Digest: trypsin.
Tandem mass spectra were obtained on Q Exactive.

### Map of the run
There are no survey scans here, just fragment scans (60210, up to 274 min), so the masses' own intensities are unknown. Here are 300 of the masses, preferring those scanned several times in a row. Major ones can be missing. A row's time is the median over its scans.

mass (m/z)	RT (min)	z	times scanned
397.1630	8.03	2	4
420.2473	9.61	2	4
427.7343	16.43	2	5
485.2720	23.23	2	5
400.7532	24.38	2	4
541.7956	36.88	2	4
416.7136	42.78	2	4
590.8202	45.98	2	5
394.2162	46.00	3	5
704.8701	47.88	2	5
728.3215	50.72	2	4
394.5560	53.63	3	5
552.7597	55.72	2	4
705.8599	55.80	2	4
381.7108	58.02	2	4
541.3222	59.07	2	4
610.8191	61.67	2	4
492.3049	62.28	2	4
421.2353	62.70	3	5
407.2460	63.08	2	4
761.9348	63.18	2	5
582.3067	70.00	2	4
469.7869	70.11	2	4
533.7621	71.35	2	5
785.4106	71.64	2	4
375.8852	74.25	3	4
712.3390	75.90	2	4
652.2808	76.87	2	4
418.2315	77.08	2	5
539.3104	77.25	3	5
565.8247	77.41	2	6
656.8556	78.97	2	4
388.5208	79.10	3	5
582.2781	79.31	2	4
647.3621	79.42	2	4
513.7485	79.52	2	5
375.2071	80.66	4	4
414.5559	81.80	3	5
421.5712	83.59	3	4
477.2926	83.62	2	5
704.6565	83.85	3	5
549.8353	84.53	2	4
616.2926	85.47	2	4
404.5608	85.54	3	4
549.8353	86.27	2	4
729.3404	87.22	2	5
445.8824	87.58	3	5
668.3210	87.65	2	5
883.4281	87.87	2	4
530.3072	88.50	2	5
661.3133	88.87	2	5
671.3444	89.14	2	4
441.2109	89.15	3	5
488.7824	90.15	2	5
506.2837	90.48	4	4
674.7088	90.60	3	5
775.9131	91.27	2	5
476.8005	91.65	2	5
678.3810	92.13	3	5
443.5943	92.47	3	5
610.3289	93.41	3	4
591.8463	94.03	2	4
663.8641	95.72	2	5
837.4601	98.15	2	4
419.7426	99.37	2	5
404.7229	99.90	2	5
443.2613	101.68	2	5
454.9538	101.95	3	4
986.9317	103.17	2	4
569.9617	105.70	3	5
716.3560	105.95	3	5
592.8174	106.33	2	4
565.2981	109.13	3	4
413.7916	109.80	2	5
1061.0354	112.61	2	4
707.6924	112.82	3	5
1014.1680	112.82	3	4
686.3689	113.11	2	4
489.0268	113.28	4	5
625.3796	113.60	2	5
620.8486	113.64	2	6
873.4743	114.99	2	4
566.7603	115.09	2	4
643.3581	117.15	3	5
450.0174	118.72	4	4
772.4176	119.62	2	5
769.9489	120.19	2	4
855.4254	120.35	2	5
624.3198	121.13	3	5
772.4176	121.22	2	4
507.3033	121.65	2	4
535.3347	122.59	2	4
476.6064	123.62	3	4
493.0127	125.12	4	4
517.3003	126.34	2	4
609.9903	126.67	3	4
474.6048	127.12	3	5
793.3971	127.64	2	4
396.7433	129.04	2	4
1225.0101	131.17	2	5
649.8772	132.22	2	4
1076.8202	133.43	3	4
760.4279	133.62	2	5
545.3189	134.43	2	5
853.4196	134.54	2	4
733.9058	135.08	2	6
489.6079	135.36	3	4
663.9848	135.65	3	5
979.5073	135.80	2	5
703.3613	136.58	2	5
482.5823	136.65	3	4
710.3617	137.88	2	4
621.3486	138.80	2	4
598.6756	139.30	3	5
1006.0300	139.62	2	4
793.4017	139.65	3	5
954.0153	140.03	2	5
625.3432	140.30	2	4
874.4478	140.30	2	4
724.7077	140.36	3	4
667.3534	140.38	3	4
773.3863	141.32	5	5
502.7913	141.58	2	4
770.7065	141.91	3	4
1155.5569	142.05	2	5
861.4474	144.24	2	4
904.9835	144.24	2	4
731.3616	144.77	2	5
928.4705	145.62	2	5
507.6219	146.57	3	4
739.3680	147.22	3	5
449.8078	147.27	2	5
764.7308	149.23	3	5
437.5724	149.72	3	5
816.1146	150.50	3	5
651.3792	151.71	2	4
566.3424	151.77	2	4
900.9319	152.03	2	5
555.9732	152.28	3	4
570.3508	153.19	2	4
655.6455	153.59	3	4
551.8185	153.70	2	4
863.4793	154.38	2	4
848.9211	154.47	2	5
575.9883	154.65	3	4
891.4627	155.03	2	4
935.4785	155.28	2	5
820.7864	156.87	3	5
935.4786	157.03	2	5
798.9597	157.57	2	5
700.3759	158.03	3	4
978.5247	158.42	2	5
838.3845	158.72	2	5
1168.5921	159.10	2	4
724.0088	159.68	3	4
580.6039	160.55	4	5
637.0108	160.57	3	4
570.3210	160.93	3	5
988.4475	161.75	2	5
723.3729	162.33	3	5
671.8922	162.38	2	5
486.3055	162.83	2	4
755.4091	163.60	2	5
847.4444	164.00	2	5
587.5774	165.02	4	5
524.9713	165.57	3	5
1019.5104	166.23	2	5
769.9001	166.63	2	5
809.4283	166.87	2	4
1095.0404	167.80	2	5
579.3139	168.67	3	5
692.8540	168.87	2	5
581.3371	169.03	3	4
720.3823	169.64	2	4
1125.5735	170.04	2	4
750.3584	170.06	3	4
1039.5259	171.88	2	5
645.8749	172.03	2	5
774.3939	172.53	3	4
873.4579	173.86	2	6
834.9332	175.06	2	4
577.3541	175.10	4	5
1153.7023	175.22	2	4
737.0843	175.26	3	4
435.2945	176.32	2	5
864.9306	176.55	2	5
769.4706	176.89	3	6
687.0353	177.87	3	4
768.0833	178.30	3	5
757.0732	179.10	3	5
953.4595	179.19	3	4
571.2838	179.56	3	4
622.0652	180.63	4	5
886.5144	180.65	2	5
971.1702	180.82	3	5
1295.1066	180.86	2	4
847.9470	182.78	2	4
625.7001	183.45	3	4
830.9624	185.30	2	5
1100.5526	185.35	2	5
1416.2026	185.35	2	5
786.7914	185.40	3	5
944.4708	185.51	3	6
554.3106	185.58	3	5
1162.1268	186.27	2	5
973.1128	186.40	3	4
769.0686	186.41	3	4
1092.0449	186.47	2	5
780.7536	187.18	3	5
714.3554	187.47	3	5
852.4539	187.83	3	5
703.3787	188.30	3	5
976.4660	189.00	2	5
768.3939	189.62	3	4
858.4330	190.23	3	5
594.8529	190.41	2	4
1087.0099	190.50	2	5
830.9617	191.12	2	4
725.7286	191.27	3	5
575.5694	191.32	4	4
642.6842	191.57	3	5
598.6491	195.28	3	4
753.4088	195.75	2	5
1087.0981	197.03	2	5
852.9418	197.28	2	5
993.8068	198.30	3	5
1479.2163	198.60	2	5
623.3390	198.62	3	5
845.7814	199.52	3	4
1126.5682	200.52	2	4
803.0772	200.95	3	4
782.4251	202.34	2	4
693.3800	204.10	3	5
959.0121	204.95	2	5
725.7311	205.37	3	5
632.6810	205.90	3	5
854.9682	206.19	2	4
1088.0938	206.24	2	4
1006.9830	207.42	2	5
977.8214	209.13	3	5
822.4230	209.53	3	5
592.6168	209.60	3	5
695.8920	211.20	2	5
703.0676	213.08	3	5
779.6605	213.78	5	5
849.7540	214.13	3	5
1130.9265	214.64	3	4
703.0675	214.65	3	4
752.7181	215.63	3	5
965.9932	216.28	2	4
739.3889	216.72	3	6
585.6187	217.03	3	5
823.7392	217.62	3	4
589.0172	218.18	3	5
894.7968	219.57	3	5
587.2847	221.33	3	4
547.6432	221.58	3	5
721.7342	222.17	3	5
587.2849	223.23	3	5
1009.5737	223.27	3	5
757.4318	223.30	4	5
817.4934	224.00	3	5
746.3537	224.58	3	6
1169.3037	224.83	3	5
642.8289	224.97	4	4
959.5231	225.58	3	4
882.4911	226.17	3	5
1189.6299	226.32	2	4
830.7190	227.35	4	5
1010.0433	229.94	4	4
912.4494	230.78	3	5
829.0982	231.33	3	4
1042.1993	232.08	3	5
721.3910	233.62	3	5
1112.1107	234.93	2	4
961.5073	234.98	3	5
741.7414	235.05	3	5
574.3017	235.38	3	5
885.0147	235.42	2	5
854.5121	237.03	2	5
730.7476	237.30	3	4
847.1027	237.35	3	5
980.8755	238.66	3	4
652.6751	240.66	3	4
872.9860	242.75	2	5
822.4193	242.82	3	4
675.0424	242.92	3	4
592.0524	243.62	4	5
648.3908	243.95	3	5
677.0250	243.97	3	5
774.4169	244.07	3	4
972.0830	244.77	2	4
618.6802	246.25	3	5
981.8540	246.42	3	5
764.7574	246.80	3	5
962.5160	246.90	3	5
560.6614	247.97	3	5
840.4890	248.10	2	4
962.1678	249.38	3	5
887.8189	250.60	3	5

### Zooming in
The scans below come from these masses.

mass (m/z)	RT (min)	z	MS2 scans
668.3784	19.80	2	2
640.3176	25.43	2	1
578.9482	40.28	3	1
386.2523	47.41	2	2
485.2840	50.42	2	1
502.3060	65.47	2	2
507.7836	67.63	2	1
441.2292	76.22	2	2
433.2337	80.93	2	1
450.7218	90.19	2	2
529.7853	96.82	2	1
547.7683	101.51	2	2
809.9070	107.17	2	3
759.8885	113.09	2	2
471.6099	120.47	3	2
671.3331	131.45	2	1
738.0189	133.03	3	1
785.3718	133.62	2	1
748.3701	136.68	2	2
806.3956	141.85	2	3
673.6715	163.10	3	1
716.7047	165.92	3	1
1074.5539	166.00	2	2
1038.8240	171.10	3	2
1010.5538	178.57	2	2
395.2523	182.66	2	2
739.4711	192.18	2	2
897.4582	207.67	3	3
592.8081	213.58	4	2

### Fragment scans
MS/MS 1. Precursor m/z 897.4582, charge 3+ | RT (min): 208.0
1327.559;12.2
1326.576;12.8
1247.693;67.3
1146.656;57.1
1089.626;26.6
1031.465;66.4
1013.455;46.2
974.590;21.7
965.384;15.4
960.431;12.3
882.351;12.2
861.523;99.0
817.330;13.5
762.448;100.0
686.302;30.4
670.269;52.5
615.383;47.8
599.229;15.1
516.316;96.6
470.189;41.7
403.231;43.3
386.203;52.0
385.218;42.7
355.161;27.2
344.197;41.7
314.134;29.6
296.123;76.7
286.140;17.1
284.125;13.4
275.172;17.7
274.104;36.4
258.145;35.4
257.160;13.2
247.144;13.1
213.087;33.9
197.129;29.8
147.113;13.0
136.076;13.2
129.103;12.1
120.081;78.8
Fragment matches: 147.113: y1; 275.172: y2; 403.231: y3; 516.316: y4; 615.383: y5; 762.448: y6; 861.523: y7; 974.590: y8; 1089.626: y9; 1146.656: y10; 1247.693: y11; 960.431: b9; 1031.465: b10; 129.103: y1-H2O; 257.160: y2-H2O; 258.145: y2-NH3; 385.218: y3-H2O; 386.203: y3-NH3; 197.129: b2-H2O; 344.197: b3-H2O; 1013.455: b10-H2O; 1326.576: b13-H2O; 213.087: internal-PD; 247.144: internal-VF; 274.104: internal-TGD; 284.125: internal-PGE; 286.140: internal-GDI; 296.123: internal-PDT-H2O; 314.134: internal-PDT; 355.161: internal-PGEA; 470.189: internal-PGEAD; 599.229: internal-PGEADE; 120.081: Imm-F
Proposed peptide: ITFPGEADEAPDTVTGDIVFVLQQK
Conf.: near certain

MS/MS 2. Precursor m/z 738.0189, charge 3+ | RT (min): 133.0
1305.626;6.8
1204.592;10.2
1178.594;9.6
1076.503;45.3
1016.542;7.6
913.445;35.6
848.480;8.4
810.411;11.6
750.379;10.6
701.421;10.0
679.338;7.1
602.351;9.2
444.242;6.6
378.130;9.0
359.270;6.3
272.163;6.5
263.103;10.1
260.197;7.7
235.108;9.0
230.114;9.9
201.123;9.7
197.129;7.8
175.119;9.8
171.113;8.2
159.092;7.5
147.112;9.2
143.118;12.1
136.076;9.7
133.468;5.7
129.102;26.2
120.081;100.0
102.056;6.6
Fragment matches: 147.112: y1; 260.197: y2; 359.270: y3; 602.351: y5; 701.421: y6; 848.480: y7; 1178.594: y10; 810.411: y14++; 263.103: b2; 378.130: b3; 129.102: y1-H2O; 235.108: a2; 102.056: Imm-E; 120.081: Imm-F
Proposed peptide: FDDTNPSKESNEFVENVLK
Conf.: near certain
Likely co-fragmented peptide: GITQYYAFVEER, 2+, precursor 738.36. Ions: 171.113: b2; 175.119: y1; 272.163: b3; 679.338: y5; 750.379: y6; 913.445: y7; 1076.503: y8

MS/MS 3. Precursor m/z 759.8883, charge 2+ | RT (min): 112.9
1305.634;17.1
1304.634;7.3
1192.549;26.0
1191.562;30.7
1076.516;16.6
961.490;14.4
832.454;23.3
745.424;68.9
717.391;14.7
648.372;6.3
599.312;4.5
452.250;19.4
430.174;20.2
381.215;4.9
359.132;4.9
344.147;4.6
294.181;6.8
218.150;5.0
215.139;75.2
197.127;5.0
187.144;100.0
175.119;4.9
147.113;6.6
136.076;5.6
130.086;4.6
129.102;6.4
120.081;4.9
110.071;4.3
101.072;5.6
Fragment matches: 147.113: y1; 218.150: y2; 452.250: y4; 648.372: y6; 745.424: y7; 832.454: y8; 961.490: y9; 1076.516: y10; 1191.562: y11; 1304.634: y12; 215.139: b2; 129.102: y1-H2O; 130.086: y1-NH3; 197.127: b2-H2O; 187.144: a2; 294.181: internal-PPV; 344.147: internal-IDD; 381.215: internal-SPPV; 120.081: Imm-F
Proposed peptide: TLIDDESPPVSFAK
Conf.: near certain

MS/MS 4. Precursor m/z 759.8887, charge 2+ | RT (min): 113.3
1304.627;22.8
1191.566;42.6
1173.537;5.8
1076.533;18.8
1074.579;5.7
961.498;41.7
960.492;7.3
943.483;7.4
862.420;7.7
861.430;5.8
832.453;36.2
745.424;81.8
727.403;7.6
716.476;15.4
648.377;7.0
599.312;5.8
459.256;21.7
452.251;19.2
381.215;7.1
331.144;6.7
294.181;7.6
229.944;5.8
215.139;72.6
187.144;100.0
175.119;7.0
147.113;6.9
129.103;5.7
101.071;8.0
Same precursor as scan 3 and at about the same time. The peaks in common include scan 3's y4, y6, y7, y8, y9, y10, y11 and y12.
Fragment matches: 147.113: y1; 452.251: y4; 648.377: y6; 745.424: y7; 832.453: y8; 961.498: y9; 1076.533: y10; 1191.566: y11; 1304.627: y12; 215.139: b2; 129.103: y1-H2O; 727.403: y7-H2O; 943.483: y9-H2O; 1173.537: y11-H2O; 187.144: a2; 294.181: internal-PPV; 381.215: internal-SPPV
Proposed peptide: TLIDDESPPVSFAK
Conf.: near certain

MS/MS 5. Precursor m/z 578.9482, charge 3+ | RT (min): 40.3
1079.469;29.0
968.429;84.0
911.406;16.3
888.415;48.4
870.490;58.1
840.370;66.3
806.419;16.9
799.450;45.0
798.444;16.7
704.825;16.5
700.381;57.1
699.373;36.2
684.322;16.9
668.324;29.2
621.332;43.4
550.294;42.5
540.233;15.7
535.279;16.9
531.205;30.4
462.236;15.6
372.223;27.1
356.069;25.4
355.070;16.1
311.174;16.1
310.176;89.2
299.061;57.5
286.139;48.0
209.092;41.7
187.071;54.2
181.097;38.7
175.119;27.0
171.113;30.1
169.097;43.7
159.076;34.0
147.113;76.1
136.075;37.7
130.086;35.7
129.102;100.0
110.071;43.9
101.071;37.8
Fragment matches: 147.113: y1; 310.176: y2; 668.324: y5; 840.370: y7; 911.406: y8; 968.429: y9; 129.102: y1-H2O; 130.086: y1-NH3; 535.279: y4-H2O; 1079.469: y10-NH3; 540.233: y10-NH3++; 209.092: b2-NH3; 550.294: b6-H2O; 621.332: b7-H2O; 806.419: b9-H2O; 704.825: b15-NH3++; 101.071: a1; 159.076: internal-GT; 171.113: internal-IG; 136.075: Imm-Y
Proposed peptide: QPIGTAAQGAGDDKDYK
Conf.: very likely

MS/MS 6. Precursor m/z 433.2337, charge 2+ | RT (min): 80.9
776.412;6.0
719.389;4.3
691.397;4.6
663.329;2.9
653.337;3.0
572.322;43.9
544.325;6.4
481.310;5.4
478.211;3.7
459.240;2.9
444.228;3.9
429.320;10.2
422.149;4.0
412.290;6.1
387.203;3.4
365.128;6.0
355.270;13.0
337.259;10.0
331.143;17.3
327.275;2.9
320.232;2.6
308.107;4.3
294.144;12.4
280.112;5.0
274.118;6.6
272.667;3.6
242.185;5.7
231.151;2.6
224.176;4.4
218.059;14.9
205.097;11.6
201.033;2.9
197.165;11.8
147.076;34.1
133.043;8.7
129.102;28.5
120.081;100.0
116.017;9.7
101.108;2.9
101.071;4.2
Fragment matches: 147.076: y2; 294.144: y3; 242.185: b2; 355.270: b3; 412.290: b4; 572.322: b5; 719.389: b6; 776.412: b7; 224.176: b2-H2O; 337.259: b3-H2O; 101.108: a1; 327.275: a3; 544.325: a5; 691.397: a6; 205.097: internal-FG; 218.059: internal-GC[Carbamidomethyl]; 280.112: internal-C[Carbamidomethyl]F-CO; 308.107: internal-C[Carbamidomethyl]F; 331.143: internal-IGC[Carbamidomethyl]; 365.128: internal-GC[Carbamidomethyl]F; 422.149: internal-GC[Carbamidomethyl]FG; 444.228: internal-LIGC[Carbamidomethyl]; 478.211: internal-IGC[Carbamidomethyl]F; 120.081: Imm-F; 133.043: Imm-C(cam)
Proposed peptide: KLIGC[Carbamidomethyl]FGA
Conf.: near certain

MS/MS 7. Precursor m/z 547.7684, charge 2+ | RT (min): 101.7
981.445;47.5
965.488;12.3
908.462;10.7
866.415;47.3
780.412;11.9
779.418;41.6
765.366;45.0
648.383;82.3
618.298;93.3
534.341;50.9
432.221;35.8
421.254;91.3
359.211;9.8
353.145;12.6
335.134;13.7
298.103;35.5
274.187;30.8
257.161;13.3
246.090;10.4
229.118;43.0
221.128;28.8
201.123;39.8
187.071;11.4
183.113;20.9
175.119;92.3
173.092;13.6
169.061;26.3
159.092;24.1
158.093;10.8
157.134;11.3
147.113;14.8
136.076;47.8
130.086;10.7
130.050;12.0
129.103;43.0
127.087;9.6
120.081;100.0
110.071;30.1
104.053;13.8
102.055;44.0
Fragment matches: 175.119: y1; 274.187: y2; 421.254: y3; 534.341: y4; 648.383: y5; 779.418: y6; 908.462: y7; 965.488: y8; 187.071: b2; 158.093: y1-NH3; 257.161: y2-NH3; 169.061: b2-H2O; 298.103: b3-H2O; 102.055: a1; 246.090: internal-MN; 104.053: Imm-M; 120.081: Imm-F
Proposed peptide: EGEMNIFVR
Conf.: near certain

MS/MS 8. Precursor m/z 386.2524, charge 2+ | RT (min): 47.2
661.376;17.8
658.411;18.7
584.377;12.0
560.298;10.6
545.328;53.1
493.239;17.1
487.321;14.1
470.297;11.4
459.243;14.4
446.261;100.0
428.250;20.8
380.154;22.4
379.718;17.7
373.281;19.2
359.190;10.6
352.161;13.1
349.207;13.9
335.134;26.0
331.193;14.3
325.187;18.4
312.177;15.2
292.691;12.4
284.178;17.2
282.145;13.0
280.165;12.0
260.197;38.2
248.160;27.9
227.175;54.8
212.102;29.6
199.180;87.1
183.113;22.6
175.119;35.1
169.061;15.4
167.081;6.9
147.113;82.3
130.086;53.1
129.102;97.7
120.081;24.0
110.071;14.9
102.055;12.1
Fragment matches: none
Proposed peptide: not identified

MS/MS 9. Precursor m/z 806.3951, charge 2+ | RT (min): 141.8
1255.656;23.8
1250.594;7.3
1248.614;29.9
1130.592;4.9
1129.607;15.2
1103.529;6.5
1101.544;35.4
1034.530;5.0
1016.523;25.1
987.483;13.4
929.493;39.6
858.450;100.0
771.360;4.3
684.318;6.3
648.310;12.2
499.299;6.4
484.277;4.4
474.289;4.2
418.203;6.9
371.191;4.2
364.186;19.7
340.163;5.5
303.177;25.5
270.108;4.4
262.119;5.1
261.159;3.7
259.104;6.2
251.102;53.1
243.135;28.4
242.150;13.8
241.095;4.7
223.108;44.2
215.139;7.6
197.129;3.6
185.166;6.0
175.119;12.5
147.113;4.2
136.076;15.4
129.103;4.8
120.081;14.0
Fragment matches: 175.119: y1; 303.177: y3; 418.203: y4; 648.310: y6; 858.450: y8; 987.483: y9; 1101.544: y10; 1248.614: y11; 251.102: b2; 364.186: b3; 223.108: a2; 261.159: internal-IF; 262.119: internal-FN; 120.081: Imm-F; 136.076: Imm-Y
Proposed peptide: SYIFNEPIMVDAGR
Conf.: near certain

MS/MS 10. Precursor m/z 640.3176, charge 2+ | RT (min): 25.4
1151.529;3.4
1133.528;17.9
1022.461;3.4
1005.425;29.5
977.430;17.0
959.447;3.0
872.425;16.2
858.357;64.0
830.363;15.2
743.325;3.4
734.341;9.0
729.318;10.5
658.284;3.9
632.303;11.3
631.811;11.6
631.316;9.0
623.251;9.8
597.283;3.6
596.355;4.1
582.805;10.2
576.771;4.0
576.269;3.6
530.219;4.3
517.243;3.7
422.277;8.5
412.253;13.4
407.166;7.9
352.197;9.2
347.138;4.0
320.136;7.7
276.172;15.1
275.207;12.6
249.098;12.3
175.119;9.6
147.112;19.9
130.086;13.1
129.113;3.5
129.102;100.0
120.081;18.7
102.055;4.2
Fragment matches: 147.112: y1; 275.207: y2; 422.277: y3; 582.805: y9++; 530.219: b4; 658.284: b5; 729.318: b6; 858.357: b7; 1005.425: b8; 1133.528: b9; 129.102: y1-H2O; 130.086: y1-NH3; 830.363: a7; 977.430: a8; 631.316: precursor-H2O++; 631.811: precursor-NH3++; 276.172: internal-FK; 102.055: Imm-E; 120.081: Imm-F; 129.113: Imm-R
Proposed peptide: DREEQAEFKK
Conf.: near certain

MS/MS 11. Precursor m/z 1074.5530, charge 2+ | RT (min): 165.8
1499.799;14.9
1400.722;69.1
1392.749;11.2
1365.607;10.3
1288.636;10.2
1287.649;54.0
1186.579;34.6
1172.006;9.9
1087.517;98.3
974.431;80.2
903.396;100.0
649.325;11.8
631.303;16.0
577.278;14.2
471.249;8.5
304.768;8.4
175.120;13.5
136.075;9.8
Fragment matches: 175.120: y1; 577.278: y5; 903.396: y8; 974.431: y9; 1087.517: y10; 1186.579: y11; 1287.649: y12; 1400.722: y13; 1499.799: y14; 649.325: b6; 631.303: b6-H2O; 136.075: Imm-Y
Proposed peptide: LVSEGYVLTVLAPNDEAMAR
Conf.: very likely

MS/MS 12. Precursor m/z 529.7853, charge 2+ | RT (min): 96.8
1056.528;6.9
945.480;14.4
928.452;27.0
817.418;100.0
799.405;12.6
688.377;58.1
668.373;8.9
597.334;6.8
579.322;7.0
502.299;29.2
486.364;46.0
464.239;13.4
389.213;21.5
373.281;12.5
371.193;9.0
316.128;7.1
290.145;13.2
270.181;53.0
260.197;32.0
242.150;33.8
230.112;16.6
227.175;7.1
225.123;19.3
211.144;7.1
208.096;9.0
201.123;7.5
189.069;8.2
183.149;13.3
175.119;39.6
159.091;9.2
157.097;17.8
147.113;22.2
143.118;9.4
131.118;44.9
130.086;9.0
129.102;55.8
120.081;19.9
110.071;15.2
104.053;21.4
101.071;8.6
Fragment matches: 175.119: y1; 290.145: y2; 389.213: y3; 502.299: y4; 688.377: y5; 817.418: y6; 945.480: y7; 242.150: b2; 371.193: b3; 799.405: y6-H2O; 928.452: y7-NH3; 464.239: y7-H2O++; 225.123: b2-NH3; 316.128: internal-EW; 101.071: Imm-Q; 159.091: Imm-W
Proposed peptide: LQEWLVDR
Conf.: near certain

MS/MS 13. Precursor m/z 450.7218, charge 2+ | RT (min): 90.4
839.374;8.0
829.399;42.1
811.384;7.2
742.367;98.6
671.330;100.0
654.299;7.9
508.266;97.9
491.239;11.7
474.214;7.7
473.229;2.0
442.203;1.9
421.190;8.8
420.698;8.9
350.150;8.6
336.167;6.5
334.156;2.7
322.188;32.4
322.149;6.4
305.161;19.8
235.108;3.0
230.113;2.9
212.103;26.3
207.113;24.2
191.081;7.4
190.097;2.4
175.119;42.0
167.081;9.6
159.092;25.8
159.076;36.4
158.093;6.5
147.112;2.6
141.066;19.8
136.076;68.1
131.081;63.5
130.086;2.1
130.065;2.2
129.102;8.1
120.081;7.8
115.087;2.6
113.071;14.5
Fragment matches: 175.119: y1; 322.188: y2; 508.266: y3; 671.330: y4; 336.167: y4++; 742.367: y5; 829.399: y6; 159.076: b2; 230.113: b3; 158.093: y1-NH3; 305.161: y2-NH3; 491.239: y3-NH3; 654.299: y4-NH3; 811.384: y6-H2O; 141.066: b2-H2O; 212.103: b3-H2O; 131.081: a2; 442.203: precursor-NH3++; 207.113: internal-AY-CO; 235.108: internal-AY; 334.156: internal-WF; 350.150: internal-YW; 421.190: internal-AYW; 120.081: Imm-F; 136.076: Imm-Y; 159.092: Imm-W
Proposed peptide: ASAYWFR
Conf.: near certain

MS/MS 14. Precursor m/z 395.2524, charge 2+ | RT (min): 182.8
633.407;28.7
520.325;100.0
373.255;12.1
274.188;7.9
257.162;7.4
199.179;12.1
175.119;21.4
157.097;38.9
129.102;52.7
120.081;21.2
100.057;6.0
Fragment matches: 175.119: y1; 274.188: y2; 373.255: y3; 520.325: y4; 633.407: y5; 157.097: b2; 257.162: y2-NH3; 129.102: a2; 120.081: Imm-F
Proposed peptide: VGLFVVR
Conf.: near certain

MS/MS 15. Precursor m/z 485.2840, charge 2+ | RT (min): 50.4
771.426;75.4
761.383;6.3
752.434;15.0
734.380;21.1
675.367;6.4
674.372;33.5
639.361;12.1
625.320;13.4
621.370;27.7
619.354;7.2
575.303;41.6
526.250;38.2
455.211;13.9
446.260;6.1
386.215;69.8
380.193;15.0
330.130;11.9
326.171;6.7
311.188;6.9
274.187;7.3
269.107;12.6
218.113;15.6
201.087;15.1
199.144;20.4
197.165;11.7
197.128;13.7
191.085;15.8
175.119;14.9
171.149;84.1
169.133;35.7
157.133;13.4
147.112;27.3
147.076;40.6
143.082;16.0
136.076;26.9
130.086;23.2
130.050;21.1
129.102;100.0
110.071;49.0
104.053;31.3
Fragment matches: 147.112: y1; 446.260: y4; 575.303: y5; 674.372: y6; 771.426: y7; 386.215: y7++; 199.144: b2; 129.102: y1-H2O; 130.086: y1-NH3; 171.149: a2; 326.171: internal-PVE; 330.130: internal-EEA; 455.211: internal-PVEE; 526.250: internal-PVEEA; 625.320: internal-PVEEAV
Proposed peptide: VVPVEEAVK
Conf.: near certain

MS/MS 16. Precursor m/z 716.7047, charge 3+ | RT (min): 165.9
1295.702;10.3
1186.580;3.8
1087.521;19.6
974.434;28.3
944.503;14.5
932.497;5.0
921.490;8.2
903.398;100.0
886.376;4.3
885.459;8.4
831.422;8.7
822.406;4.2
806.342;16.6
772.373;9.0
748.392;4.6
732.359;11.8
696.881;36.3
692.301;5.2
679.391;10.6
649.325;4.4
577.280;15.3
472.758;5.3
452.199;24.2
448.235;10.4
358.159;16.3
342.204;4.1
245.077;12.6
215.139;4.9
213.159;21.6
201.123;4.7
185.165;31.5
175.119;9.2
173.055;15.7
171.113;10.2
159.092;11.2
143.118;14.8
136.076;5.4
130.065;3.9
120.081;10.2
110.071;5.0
The same neutral mass as scan 11, at another charge and at about the same time. Recurring here: that scan's b6, y1, y5, y8, y9, y10 and y11.
Fragment matches: 175.119: y1; 448.235: y4; 577.280: y5; 692.301: y6; 806.342: y7; 903.398: y8; 452.199: y8++; 974.434: y9; 1087.521: y10; 1186.580: y11; 213.159: b2; 649.325: b6; 748.392: b7; 886.376: y8-NH3; 944.503: b9-H2O; 185.165: a2; 201.123: internal-TV; 215.139: internal-LT; 245.077: internal-DE; 136.076: Imm-Y
Proposed peptide: LVSEGYVLTVLAPNDEAMAR
Conf.: near certain

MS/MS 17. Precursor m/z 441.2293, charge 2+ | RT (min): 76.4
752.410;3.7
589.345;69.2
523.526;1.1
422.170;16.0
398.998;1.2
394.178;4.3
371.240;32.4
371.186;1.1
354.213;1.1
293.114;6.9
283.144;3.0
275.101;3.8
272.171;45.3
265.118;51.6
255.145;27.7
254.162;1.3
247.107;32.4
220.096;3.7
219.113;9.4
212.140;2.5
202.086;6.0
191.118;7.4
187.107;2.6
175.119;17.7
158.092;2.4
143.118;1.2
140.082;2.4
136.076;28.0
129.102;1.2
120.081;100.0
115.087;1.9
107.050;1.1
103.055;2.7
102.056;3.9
Fragment matches: 175.119: y1; 272.171: y2; 371.240: y3; 589.345: y5; 752.410: y6; 293.114: b2; 158.092: y1-NH3; 254.162: y2-H2O; 255.145: y2-NH3; 354.213: y3-NH3; 275.101: b2-H2O; 422.170: b3-H2O; 102.056: a1; 265.118: a2; 191.118: internal-FA-CO; 219.113: internal-FA; 120.081: Imm-F; 136.076: Imm-Y
Proposed peptide: EYFAVPR
Conf.: near certain

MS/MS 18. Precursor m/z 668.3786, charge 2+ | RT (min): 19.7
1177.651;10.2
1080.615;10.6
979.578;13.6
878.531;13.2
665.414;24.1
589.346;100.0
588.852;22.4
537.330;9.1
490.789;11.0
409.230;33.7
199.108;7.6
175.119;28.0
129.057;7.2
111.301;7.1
Fragment matches: 175.119: y1; 409.230: y3; 537.330: y4; 665.414: y5; 878.531: y8; 979.578: y9; 1080.615: y10; 589.346: y11++; 199.108: internal-PT
Proposed peptide: SAPTTGGVKKPHR
Conf.: near certain

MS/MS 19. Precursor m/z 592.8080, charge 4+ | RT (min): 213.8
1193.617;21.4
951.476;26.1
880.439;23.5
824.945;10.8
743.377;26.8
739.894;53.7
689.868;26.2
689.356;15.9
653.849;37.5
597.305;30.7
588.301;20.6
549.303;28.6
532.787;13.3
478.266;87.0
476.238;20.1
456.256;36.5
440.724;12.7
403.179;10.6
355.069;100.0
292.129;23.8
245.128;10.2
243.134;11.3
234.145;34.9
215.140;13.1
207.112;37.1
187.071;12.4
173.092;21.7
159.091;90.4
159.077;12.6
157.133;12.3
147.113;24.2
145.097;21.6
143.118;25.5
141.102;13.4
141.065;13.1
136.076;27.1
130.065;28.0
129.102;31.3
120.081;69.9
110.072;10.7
Fragment matches: 147.113: y1; 234.145: y2; 478.266: y4; 549.303: y5; 743.377: y7; 880.439: y8; 440.724: y8++; 951.476: y9; 476.238: y9++; 532.787: y10++; 1193.617: y11; 597.305: y11++; 653.849: y12++; 739.894: y14++; 824.945: y16++; 187.071: b2; 129.102: y1-H2O; 159.077: a2; 588.301: precursor-H2O++++; 145.097: internal-TA-CO; 173.092: internal-TA; 215.140: internal-IT; 243.134: internal-LE; 245.128: internal-PF; 292.129: internal-SFG; 110.072: Imm-H; 120.081: Imm-F; 159.091: Imm-W
Proposed peptide: ADIWSFGITALELAHGHAPFSK
Conf.: near certain

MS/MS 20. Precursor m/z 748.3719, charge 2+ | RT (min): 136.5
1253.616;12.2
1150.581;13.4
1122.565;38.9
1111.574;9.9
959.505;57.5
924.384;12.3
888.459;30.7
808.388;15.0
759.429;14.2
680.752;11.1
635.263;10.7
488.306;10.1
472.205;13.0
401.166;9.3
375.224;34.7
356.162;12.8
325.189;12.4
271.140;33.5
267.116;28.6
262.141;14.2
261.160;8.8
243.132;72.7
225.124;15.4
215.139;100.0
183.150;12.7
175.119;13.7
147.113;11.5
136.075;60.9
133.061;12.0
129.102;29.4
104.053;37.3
Fragment matches: 147.113: y1; 262.141: y2; 375.224: y3; 488.306: y4; 759.429: y7; 888.459: y8; 959.505: y9; 1122.565: y10; 1253.616: y11; 243.132: b2; 129.102: y1-H2O; 225.124: b2-H2O; 356.162: b3-H2O; 215.139: a2; 401.166: internal-AEEA; 104.053: Imm-M; 136.075: Imm-Y
Proposed peptide: ELMYAEEAAILDK
Conf.: near certain

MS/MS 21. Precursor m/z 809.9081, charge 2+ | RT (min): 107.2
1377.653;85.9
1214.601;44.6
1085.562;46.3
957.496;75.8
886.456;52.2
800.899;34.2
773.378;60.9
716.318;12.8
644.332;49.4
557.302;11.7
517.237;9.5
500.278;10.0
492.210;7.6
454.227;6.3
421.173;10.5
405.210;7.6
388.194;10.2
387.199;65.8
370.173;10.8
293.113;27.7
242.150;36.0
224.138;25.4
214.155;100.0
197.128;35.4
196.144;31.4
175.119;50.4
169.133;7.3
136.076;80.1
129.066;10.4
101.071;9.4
Fragment matches: 175.119: y1; 387.199: y3; 500.278: y4; 557.302: y5; 644.332: y6; 773.378: y7; 886.456: y8; 957.496: y9; 1085.562: y10; 1214.601: y11; 1377.653: y12; 242.150: b2; 405.210: b3; 370.173: y3-NH3; 224.138: b2-H2O; 388.194: b3-NH3; 517.237: b4-NH3; 716.318: b6-NH3; 101.071: a1; 214.155: a2; 800.899: precursor-H2O++; 293.113: internal-YE; 421.173: internal-YEQ; 492.210: internal-YEQA; 136.076: Imm-Y
Proposed peptide: QIYEQAIESGLPDR
Conf.: near certain

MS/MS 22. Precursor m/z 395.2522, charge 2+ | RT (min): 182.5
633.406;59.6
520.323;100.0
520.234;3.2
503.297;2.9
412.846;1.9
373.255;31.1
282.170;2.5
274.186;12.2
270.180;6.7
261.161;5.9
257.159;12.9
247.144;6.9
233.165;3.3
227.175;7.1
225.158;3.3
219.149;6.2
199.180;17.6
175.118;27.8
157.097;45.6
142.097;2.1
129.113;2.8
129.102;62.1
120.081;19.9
Same precursor as scan 14 and at about the same time. The peaks in common include scan 14's b2, y1, y2, y3, y4 and y5.
Fragment matches: 175.118: y1; 274.186: y2; 373.255: y3; 520.323: y4; 633.406: y5; 157.097: b2; 270.180: b3; 257.159: y2-NH3; 503.297: y4-NH3; 129.102: a2; 219.149: internal-FV-CO; 233.165: internal-LF-CO; 247.144: internal-FV; 261.161: internal-LF; 120.081: Imm-F; 129.113: Imm-R
Proposed peptide: VGLFVVR
Conf.: near certain

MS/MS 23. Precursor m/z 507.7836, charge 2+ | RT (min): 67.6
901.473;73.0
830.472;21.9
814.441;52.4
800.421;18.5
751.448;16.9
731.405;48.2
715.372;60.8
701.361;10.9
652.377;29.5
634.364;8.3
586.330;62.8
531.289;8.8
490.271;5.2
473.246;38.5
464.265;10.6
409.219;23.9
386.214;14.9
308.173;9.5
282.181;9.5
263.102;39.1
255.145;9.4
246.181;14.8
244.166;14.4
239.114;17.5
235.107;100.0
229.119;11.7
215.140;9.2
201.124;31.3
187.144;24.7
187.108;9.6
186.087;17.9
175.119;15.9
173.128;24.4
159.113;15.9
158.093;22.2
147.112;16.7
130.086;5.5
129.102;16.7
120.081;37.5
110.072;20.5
Fragment matches: 175.119: y1; 386.214: y4; 473.246: y5; 586.330: y6; 715.372: y7; 814.441: y8; 901.473: y9; 201.124: b2; 158.093: y1-NH3; 255.145: y2-NH3; 282.181: b3-H2O; 173.128: a2; 159.113: internal-SV-CO; 187.108: internal-SV; 229.119: internal-VE
Proposed peptide: ISVELSGGPR
Conf.: near certain

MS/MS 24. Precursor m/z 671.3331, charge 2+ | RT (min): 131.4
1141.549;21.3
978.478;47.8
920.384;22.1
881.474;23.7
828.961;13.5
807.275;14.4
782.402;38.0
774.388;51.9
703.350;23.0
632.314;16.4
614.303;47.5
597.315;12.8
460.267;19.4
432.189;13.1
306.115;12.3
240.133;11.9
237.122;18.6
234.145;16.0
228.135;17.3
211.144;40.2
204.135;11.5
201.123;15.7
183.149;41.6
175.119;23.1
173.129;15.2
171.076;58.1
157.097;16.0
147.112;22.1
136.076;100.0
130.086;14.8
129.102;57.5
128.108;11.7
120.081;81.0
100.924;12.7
Fragment matches: 175.119: y1; 460.267: y3; 632.314: y5; 703.350: y6; 774.388: y7; 978.478: y9; 1141.549: y10; 201.123: b2; 614.303: y5-H2O; 173.129: a2; 120.081: Imm-F; 136.076: Imm-Y
Proposed peptide: VTYGFAAGDWVR
Conf.: near certain

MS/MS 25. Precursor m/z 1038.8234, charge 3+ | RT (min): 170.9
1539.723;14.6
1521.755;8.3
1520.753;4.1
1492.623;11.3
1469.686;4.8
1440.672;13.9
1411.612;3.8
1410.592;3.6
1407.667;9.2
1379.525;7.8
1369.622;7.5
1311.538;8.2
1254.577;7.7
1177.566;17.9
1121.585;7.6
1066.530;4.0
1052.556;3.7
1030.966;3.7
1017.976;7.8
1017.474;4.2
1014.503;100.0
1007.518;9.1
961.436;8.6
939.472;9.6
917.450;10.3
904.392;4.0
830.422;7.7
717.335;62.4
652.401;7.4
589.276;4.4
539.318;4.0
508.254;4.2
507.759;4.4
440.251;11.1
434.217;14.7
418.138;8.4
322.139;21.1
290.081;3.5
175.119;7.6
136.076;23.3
Fragment matches: 175.119: y1; 434.217: y3; 717.335: y6; 830.422: y7; 917.450: y8; 1177.566: y10; 322.139: b3; 1007.518: b9; 1407.667: b13; 1520.753: b14; 1469.686: y25-H2O++; 290.081: internal-C[Carbamidomethyl]E; 418.138: internal-C[Carbamidomethyl]EQ; 652.401: internal-PVKDVI; 136.076: Imm-Y
Proposed peptide: SAYFPVKDVIDGDLC[Carbamidomethyl]EQFP[Oxidation]SLPADMQR
Conf.: very likely
Likely co-fragmented peptide: VSGPVVVADGMGGAAMYELVR, 2+, precursor 1039.53. Ions: 440.251: b5; 539.318: b6; 1066.530: y10; 1369.622: y13; 1539.723: y15

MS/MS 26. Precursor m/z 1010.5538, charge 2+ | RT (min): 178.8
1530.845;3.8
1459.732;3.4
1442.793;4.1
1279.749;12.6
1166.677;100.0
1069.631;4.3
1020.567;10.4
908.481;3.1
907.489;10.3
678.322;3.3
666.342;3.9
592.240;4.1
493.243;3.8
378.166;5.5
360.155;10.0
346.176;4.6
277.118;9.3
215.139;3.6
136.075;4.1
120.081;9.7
Fragment matches: 1069.631: y9; 1166.677: y10; 277.118: b2; 378.166: b3; 360.155: b3-H2O; 215.139: internal-TL; 666.342: internal-PPLTQE; 120.081: Imm-F; 136.075: Imm-Y
Proposed peptide: FETLSYLPPLTQEQLLK
Conf.: very likely

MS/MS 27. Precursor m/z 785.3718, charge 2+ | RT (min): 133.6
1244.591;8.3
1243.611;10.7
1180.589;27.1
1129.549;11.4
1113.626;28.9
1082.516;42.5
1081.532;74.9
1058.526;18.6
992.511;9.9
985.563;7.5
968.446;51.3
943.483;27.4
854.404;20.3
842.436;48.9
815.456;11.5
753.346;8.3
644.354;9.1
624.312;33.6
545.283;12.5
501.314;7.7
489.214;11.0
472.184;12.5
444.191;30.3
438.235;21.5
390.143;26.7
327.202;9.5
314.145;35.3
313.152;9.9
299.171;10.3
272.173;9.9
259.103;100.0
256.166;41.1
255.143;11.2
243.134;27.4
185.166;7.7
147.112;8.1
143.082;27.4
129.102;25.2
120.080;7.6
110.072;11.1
Fragment matches: 147.112: y1; 438.235: y4; 624.312: y5; 753.346: y6; 854.404: y7; 968.446: y8; 1081.532: y9; 1180.589: y10; 259.103: b3; 390.143: b4; 489.214: b5; 129.102: y1-H2O; 472.184: b5-NH3; 327.202: internal-VIN; 120.080: Imm-F
Proposed peptide: SGNMVINTEWGSFK
Conf.: near certain

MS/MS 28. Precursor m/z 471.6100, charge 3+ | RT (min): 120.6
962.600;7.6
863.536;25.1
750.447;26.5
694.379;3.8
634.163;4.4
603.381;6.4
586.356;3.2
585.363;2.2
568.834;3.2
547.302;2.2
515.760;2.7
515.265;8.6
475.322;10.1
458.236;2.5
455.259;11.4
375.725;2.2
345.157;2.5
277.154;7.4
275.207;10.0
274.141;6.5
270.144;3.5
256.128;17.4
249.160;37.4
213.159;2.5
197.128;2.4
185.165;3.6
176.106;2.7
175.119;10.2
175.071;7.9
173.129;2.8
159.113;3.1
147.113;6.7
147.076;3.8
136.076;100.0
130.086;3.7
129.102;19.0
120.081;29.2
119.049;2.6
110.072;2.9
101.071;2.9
Fragment matches: 147.113: y1; 275.207: y2; 475.322: y4; 603.381: y5; 750.447: y6; 375.725: y6++; 863.536: y7; 962.600: y8; 568.834: y10++; 277.154: b2; 129.102: y1-H2O; 130.086: y1-NH3; 585.363: y5-H2O; 586.356: y5-NH3; 249.160: a2; 147.076: internal-SS-CO; 175.071: internal-SS; 185.165: internal-VL-CO; 213.159: internal-VL; 256.128: internal-SSV-H2O; 274.141: internal-SSV; 101.071: Imm-Q; 120.081: Imm-F; 136.076: Imm-Y
Proposed peptide: YLSSVLFQSIKK
Conf.: near certain

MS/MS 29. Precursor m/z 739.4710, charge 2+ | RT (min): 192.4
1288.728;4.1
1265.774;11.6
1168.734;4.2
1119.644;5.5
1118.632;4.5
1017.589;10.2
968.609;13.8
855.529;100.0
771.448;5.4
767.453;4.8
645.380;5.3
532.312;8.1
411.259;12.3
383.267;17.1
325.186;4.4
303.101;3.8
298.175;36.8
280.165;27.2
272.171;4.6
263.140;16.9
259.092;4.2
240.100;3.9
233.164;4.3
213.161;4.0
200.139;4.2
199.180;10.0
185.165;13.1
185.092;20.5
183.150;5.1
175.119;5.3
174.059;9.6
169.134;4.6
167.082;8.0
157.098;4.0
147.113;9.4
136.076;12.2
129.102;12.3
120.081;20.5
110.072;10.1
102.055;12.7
Fragment matches: 147.113: y1; 532.312: y5; 645.380: y6; 855.529: y8; 968.609: y9; 1168.734: y11; 1265.774: y12; 213.161: b2; 129.102: y1-H2O; 185.165: a2; 280.165: internal-LPS-H2O; 298.175: internal-LPS; 411.259: internal-LPSI
Proposed peptide: VLPSIIPILSQGLK
Conf.: near certain

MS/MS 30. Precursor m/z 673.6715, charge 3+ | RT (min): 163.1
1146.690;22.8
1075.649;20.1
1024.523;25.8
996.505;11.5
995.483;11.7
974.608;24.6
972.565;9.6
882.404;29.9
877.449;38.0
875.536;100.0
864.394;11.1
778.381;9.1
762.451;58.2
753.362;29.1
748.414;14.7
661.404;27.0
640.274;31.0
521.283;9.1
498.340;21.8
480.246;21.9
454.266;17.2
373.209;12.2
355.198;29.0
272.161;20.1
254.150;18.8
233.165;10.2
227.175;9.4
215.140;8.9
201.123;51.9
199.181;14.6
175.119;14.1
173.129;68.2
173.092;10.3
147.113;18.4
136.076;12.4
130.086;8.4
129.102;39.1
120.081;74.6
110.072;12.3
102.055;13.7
Fragment matches: 147.113: y1; 480.246: y4; 640.274: y5; 753.362: y6; 882.404: y7; 995.483: y8; 521.283: b5; 748.414: b8; 877.449: b9; 1024.523: b10; 130.086: y1-NH3; 864.394: y7-H2O; 129.102: a2; 102.055: Imm-E; 110.072: Imm-H; 120.081: Imm-F
Proposed peptide: VGNLHGGIEFLQ[Deamidated]LC[Carbamidomethyl]GFEK
Conf.: near certain

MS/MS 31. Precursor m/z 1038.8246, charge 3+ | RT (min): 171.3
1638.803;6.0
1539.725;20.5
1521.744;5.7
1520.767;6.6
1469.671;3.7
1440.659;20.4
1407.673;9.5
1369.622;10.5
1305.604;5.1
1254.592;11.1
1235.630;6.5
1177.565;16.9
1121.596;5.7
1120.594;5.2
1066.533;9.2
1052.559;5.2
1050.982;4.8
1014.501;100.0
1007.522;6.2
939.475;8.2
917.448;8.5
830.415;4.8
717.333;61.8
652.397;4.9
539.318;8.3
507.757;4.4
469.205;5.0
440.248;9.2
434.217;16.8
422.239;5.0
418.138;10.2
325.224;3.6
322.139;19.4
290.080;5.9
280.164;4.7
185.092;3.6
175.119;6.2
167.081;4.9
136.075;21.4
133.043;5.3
The same precursor as scan 25 and at about the same time. Recurring here: that scan's b13, b14, y1, y3, y6, y7, y8 and y10.
Fragment matches: 175.119: y1; 434.217: y3; 717.333: y6; 830.415: y7; 917.448: y8; 1177.565: y10; 1305.604: y11; 322.139: b3; 469.205: b4; 1007.522: b9; 1120.594: b10; 1235.630: b11; 1407.673: b13; 1520.767: b14; 1469.671: y25-H2O++; 290.080: internal-C[Carbamidomethyl]E; 325.224: internal-PVK; 418.138: internal-C[Carbamidomethyl]EQ; 652.397: internal-PVKDVI; 133.043: Imm-C(cam); 136.075: Imm-Y; 1121.596: b10 13C
Proposed peptide: SAYFPVKDVIDGDLC[Carbamidomethyl]EQFP[Oxidation]SLPADMQR
Conf.: near certain
Likely co-fragmented peptide: VSGPVVVADGMGGAAMYELVR, 2+, precursor 1039.52. Ions: 440.248: b5; 539.318: b6; 1066.533: y10; 1254.592: y12; 1369.622: y13; 1440.659: y14; 1539.725: y15; 1638.803: y16

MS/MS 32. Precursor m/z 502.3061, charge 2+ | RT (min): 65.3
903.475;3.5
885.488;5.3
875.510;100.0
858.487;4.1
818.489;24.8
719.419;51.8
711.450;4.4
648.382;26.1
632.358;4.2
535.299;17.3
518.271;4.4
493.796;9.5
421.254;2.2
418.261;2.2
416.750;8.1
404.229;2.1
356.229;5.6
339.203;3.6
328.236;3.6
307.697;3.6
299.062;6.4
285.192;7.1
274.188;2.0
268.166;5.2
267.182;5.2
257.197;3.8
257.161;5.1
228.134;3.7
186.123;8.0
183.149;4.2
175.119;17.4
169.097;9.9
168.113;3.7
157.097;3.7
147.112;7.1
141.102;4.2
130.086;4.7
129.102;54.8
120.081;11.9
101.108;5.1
Fragment matches: 175.119: y1; 274.188: y2; 421.254: y3; 535.299: y4; 648.382: y5; 719.419: y6; 818.489: y7; 875.510: y8; 186.123: b2; 285.192: b3; 356.229: b4; 257.161: y2-NH3; 404.229: y3-NH3; 518.271: y4-NH3; 858.487: y8-NH3; 168.113: b2-H2O; 169.097: b2-NH3; 267.182: b3-H2O; 268.166: b3-NH3; 339.203: b4-NH3; 101.108: a1; 257.197: a3; 328.236: a4; 493.796: precursor-NH3++; 129.102: internal-GV-CO; 157.097: internal-GV; 228.134: internal-IN; 120.081: Imm-F
Proposed peptide: KGVAINFVR
Conf.: near certain

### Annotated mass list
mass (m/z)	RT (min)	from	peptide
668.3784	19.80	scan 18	SAPTTGGVKKPHR
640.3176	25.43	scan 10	DREEQAEFKK
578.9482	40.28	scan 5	QPIGTAAQGAGDDKDYK
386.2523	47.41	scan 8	not assigned
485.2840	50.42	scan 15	VVPVEEAVK
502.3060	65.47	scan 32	KGVAINFVR
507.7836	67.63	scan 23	ISVELSGGPR
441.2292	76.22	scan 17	EYFAVPR
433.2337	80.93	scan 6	KLIGC[Carbamidomethyl]FGA
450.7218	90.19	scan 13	ASAYWFR
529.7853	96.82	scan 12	LQEWLVDR
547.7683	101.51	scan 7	EGEMNIFVR
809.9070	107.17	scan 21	QIYEQAIESGLPDR
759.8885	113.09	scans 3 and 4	TLIDDESPPVSFAK
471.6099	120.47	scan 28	YLSSVLFQSIKK
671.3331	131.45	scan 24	VTYGFAAGDWVR
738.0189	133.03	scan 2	FDDTNPSKESNEFVENVLK
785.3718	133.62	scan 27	SGNMVINTEWGSFK
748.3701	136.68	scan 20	ELMYAEEAAILDK
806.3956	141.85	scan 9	SYIFNEPIMVDAGR
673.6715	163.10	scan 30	VGNLHGGIEFLQ[Deamidated]LC[Carbamidomethyl]GFEK
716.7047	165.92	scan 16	LVSEGYVLTVLAPNDEAMAR
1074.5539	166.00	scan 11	LVSEGYVLTVLAPNDEAMAR
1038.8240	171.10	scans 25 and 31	SAYFPVKDVIDGDLC[Carbamidomethyl]EQFP[Oxidation]SLPADMQR
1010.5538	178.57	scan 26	FETLSYLPPLTQEQLLK
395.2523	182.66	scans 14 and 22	VGLFVVR
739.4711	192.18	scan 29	VLPSIIPILSQGLK
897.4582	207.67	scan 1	ITFPGEADEAPDTVTGDIVFVLQQK
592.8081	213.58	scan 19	ADIWSFGITALELAHGHAPFSK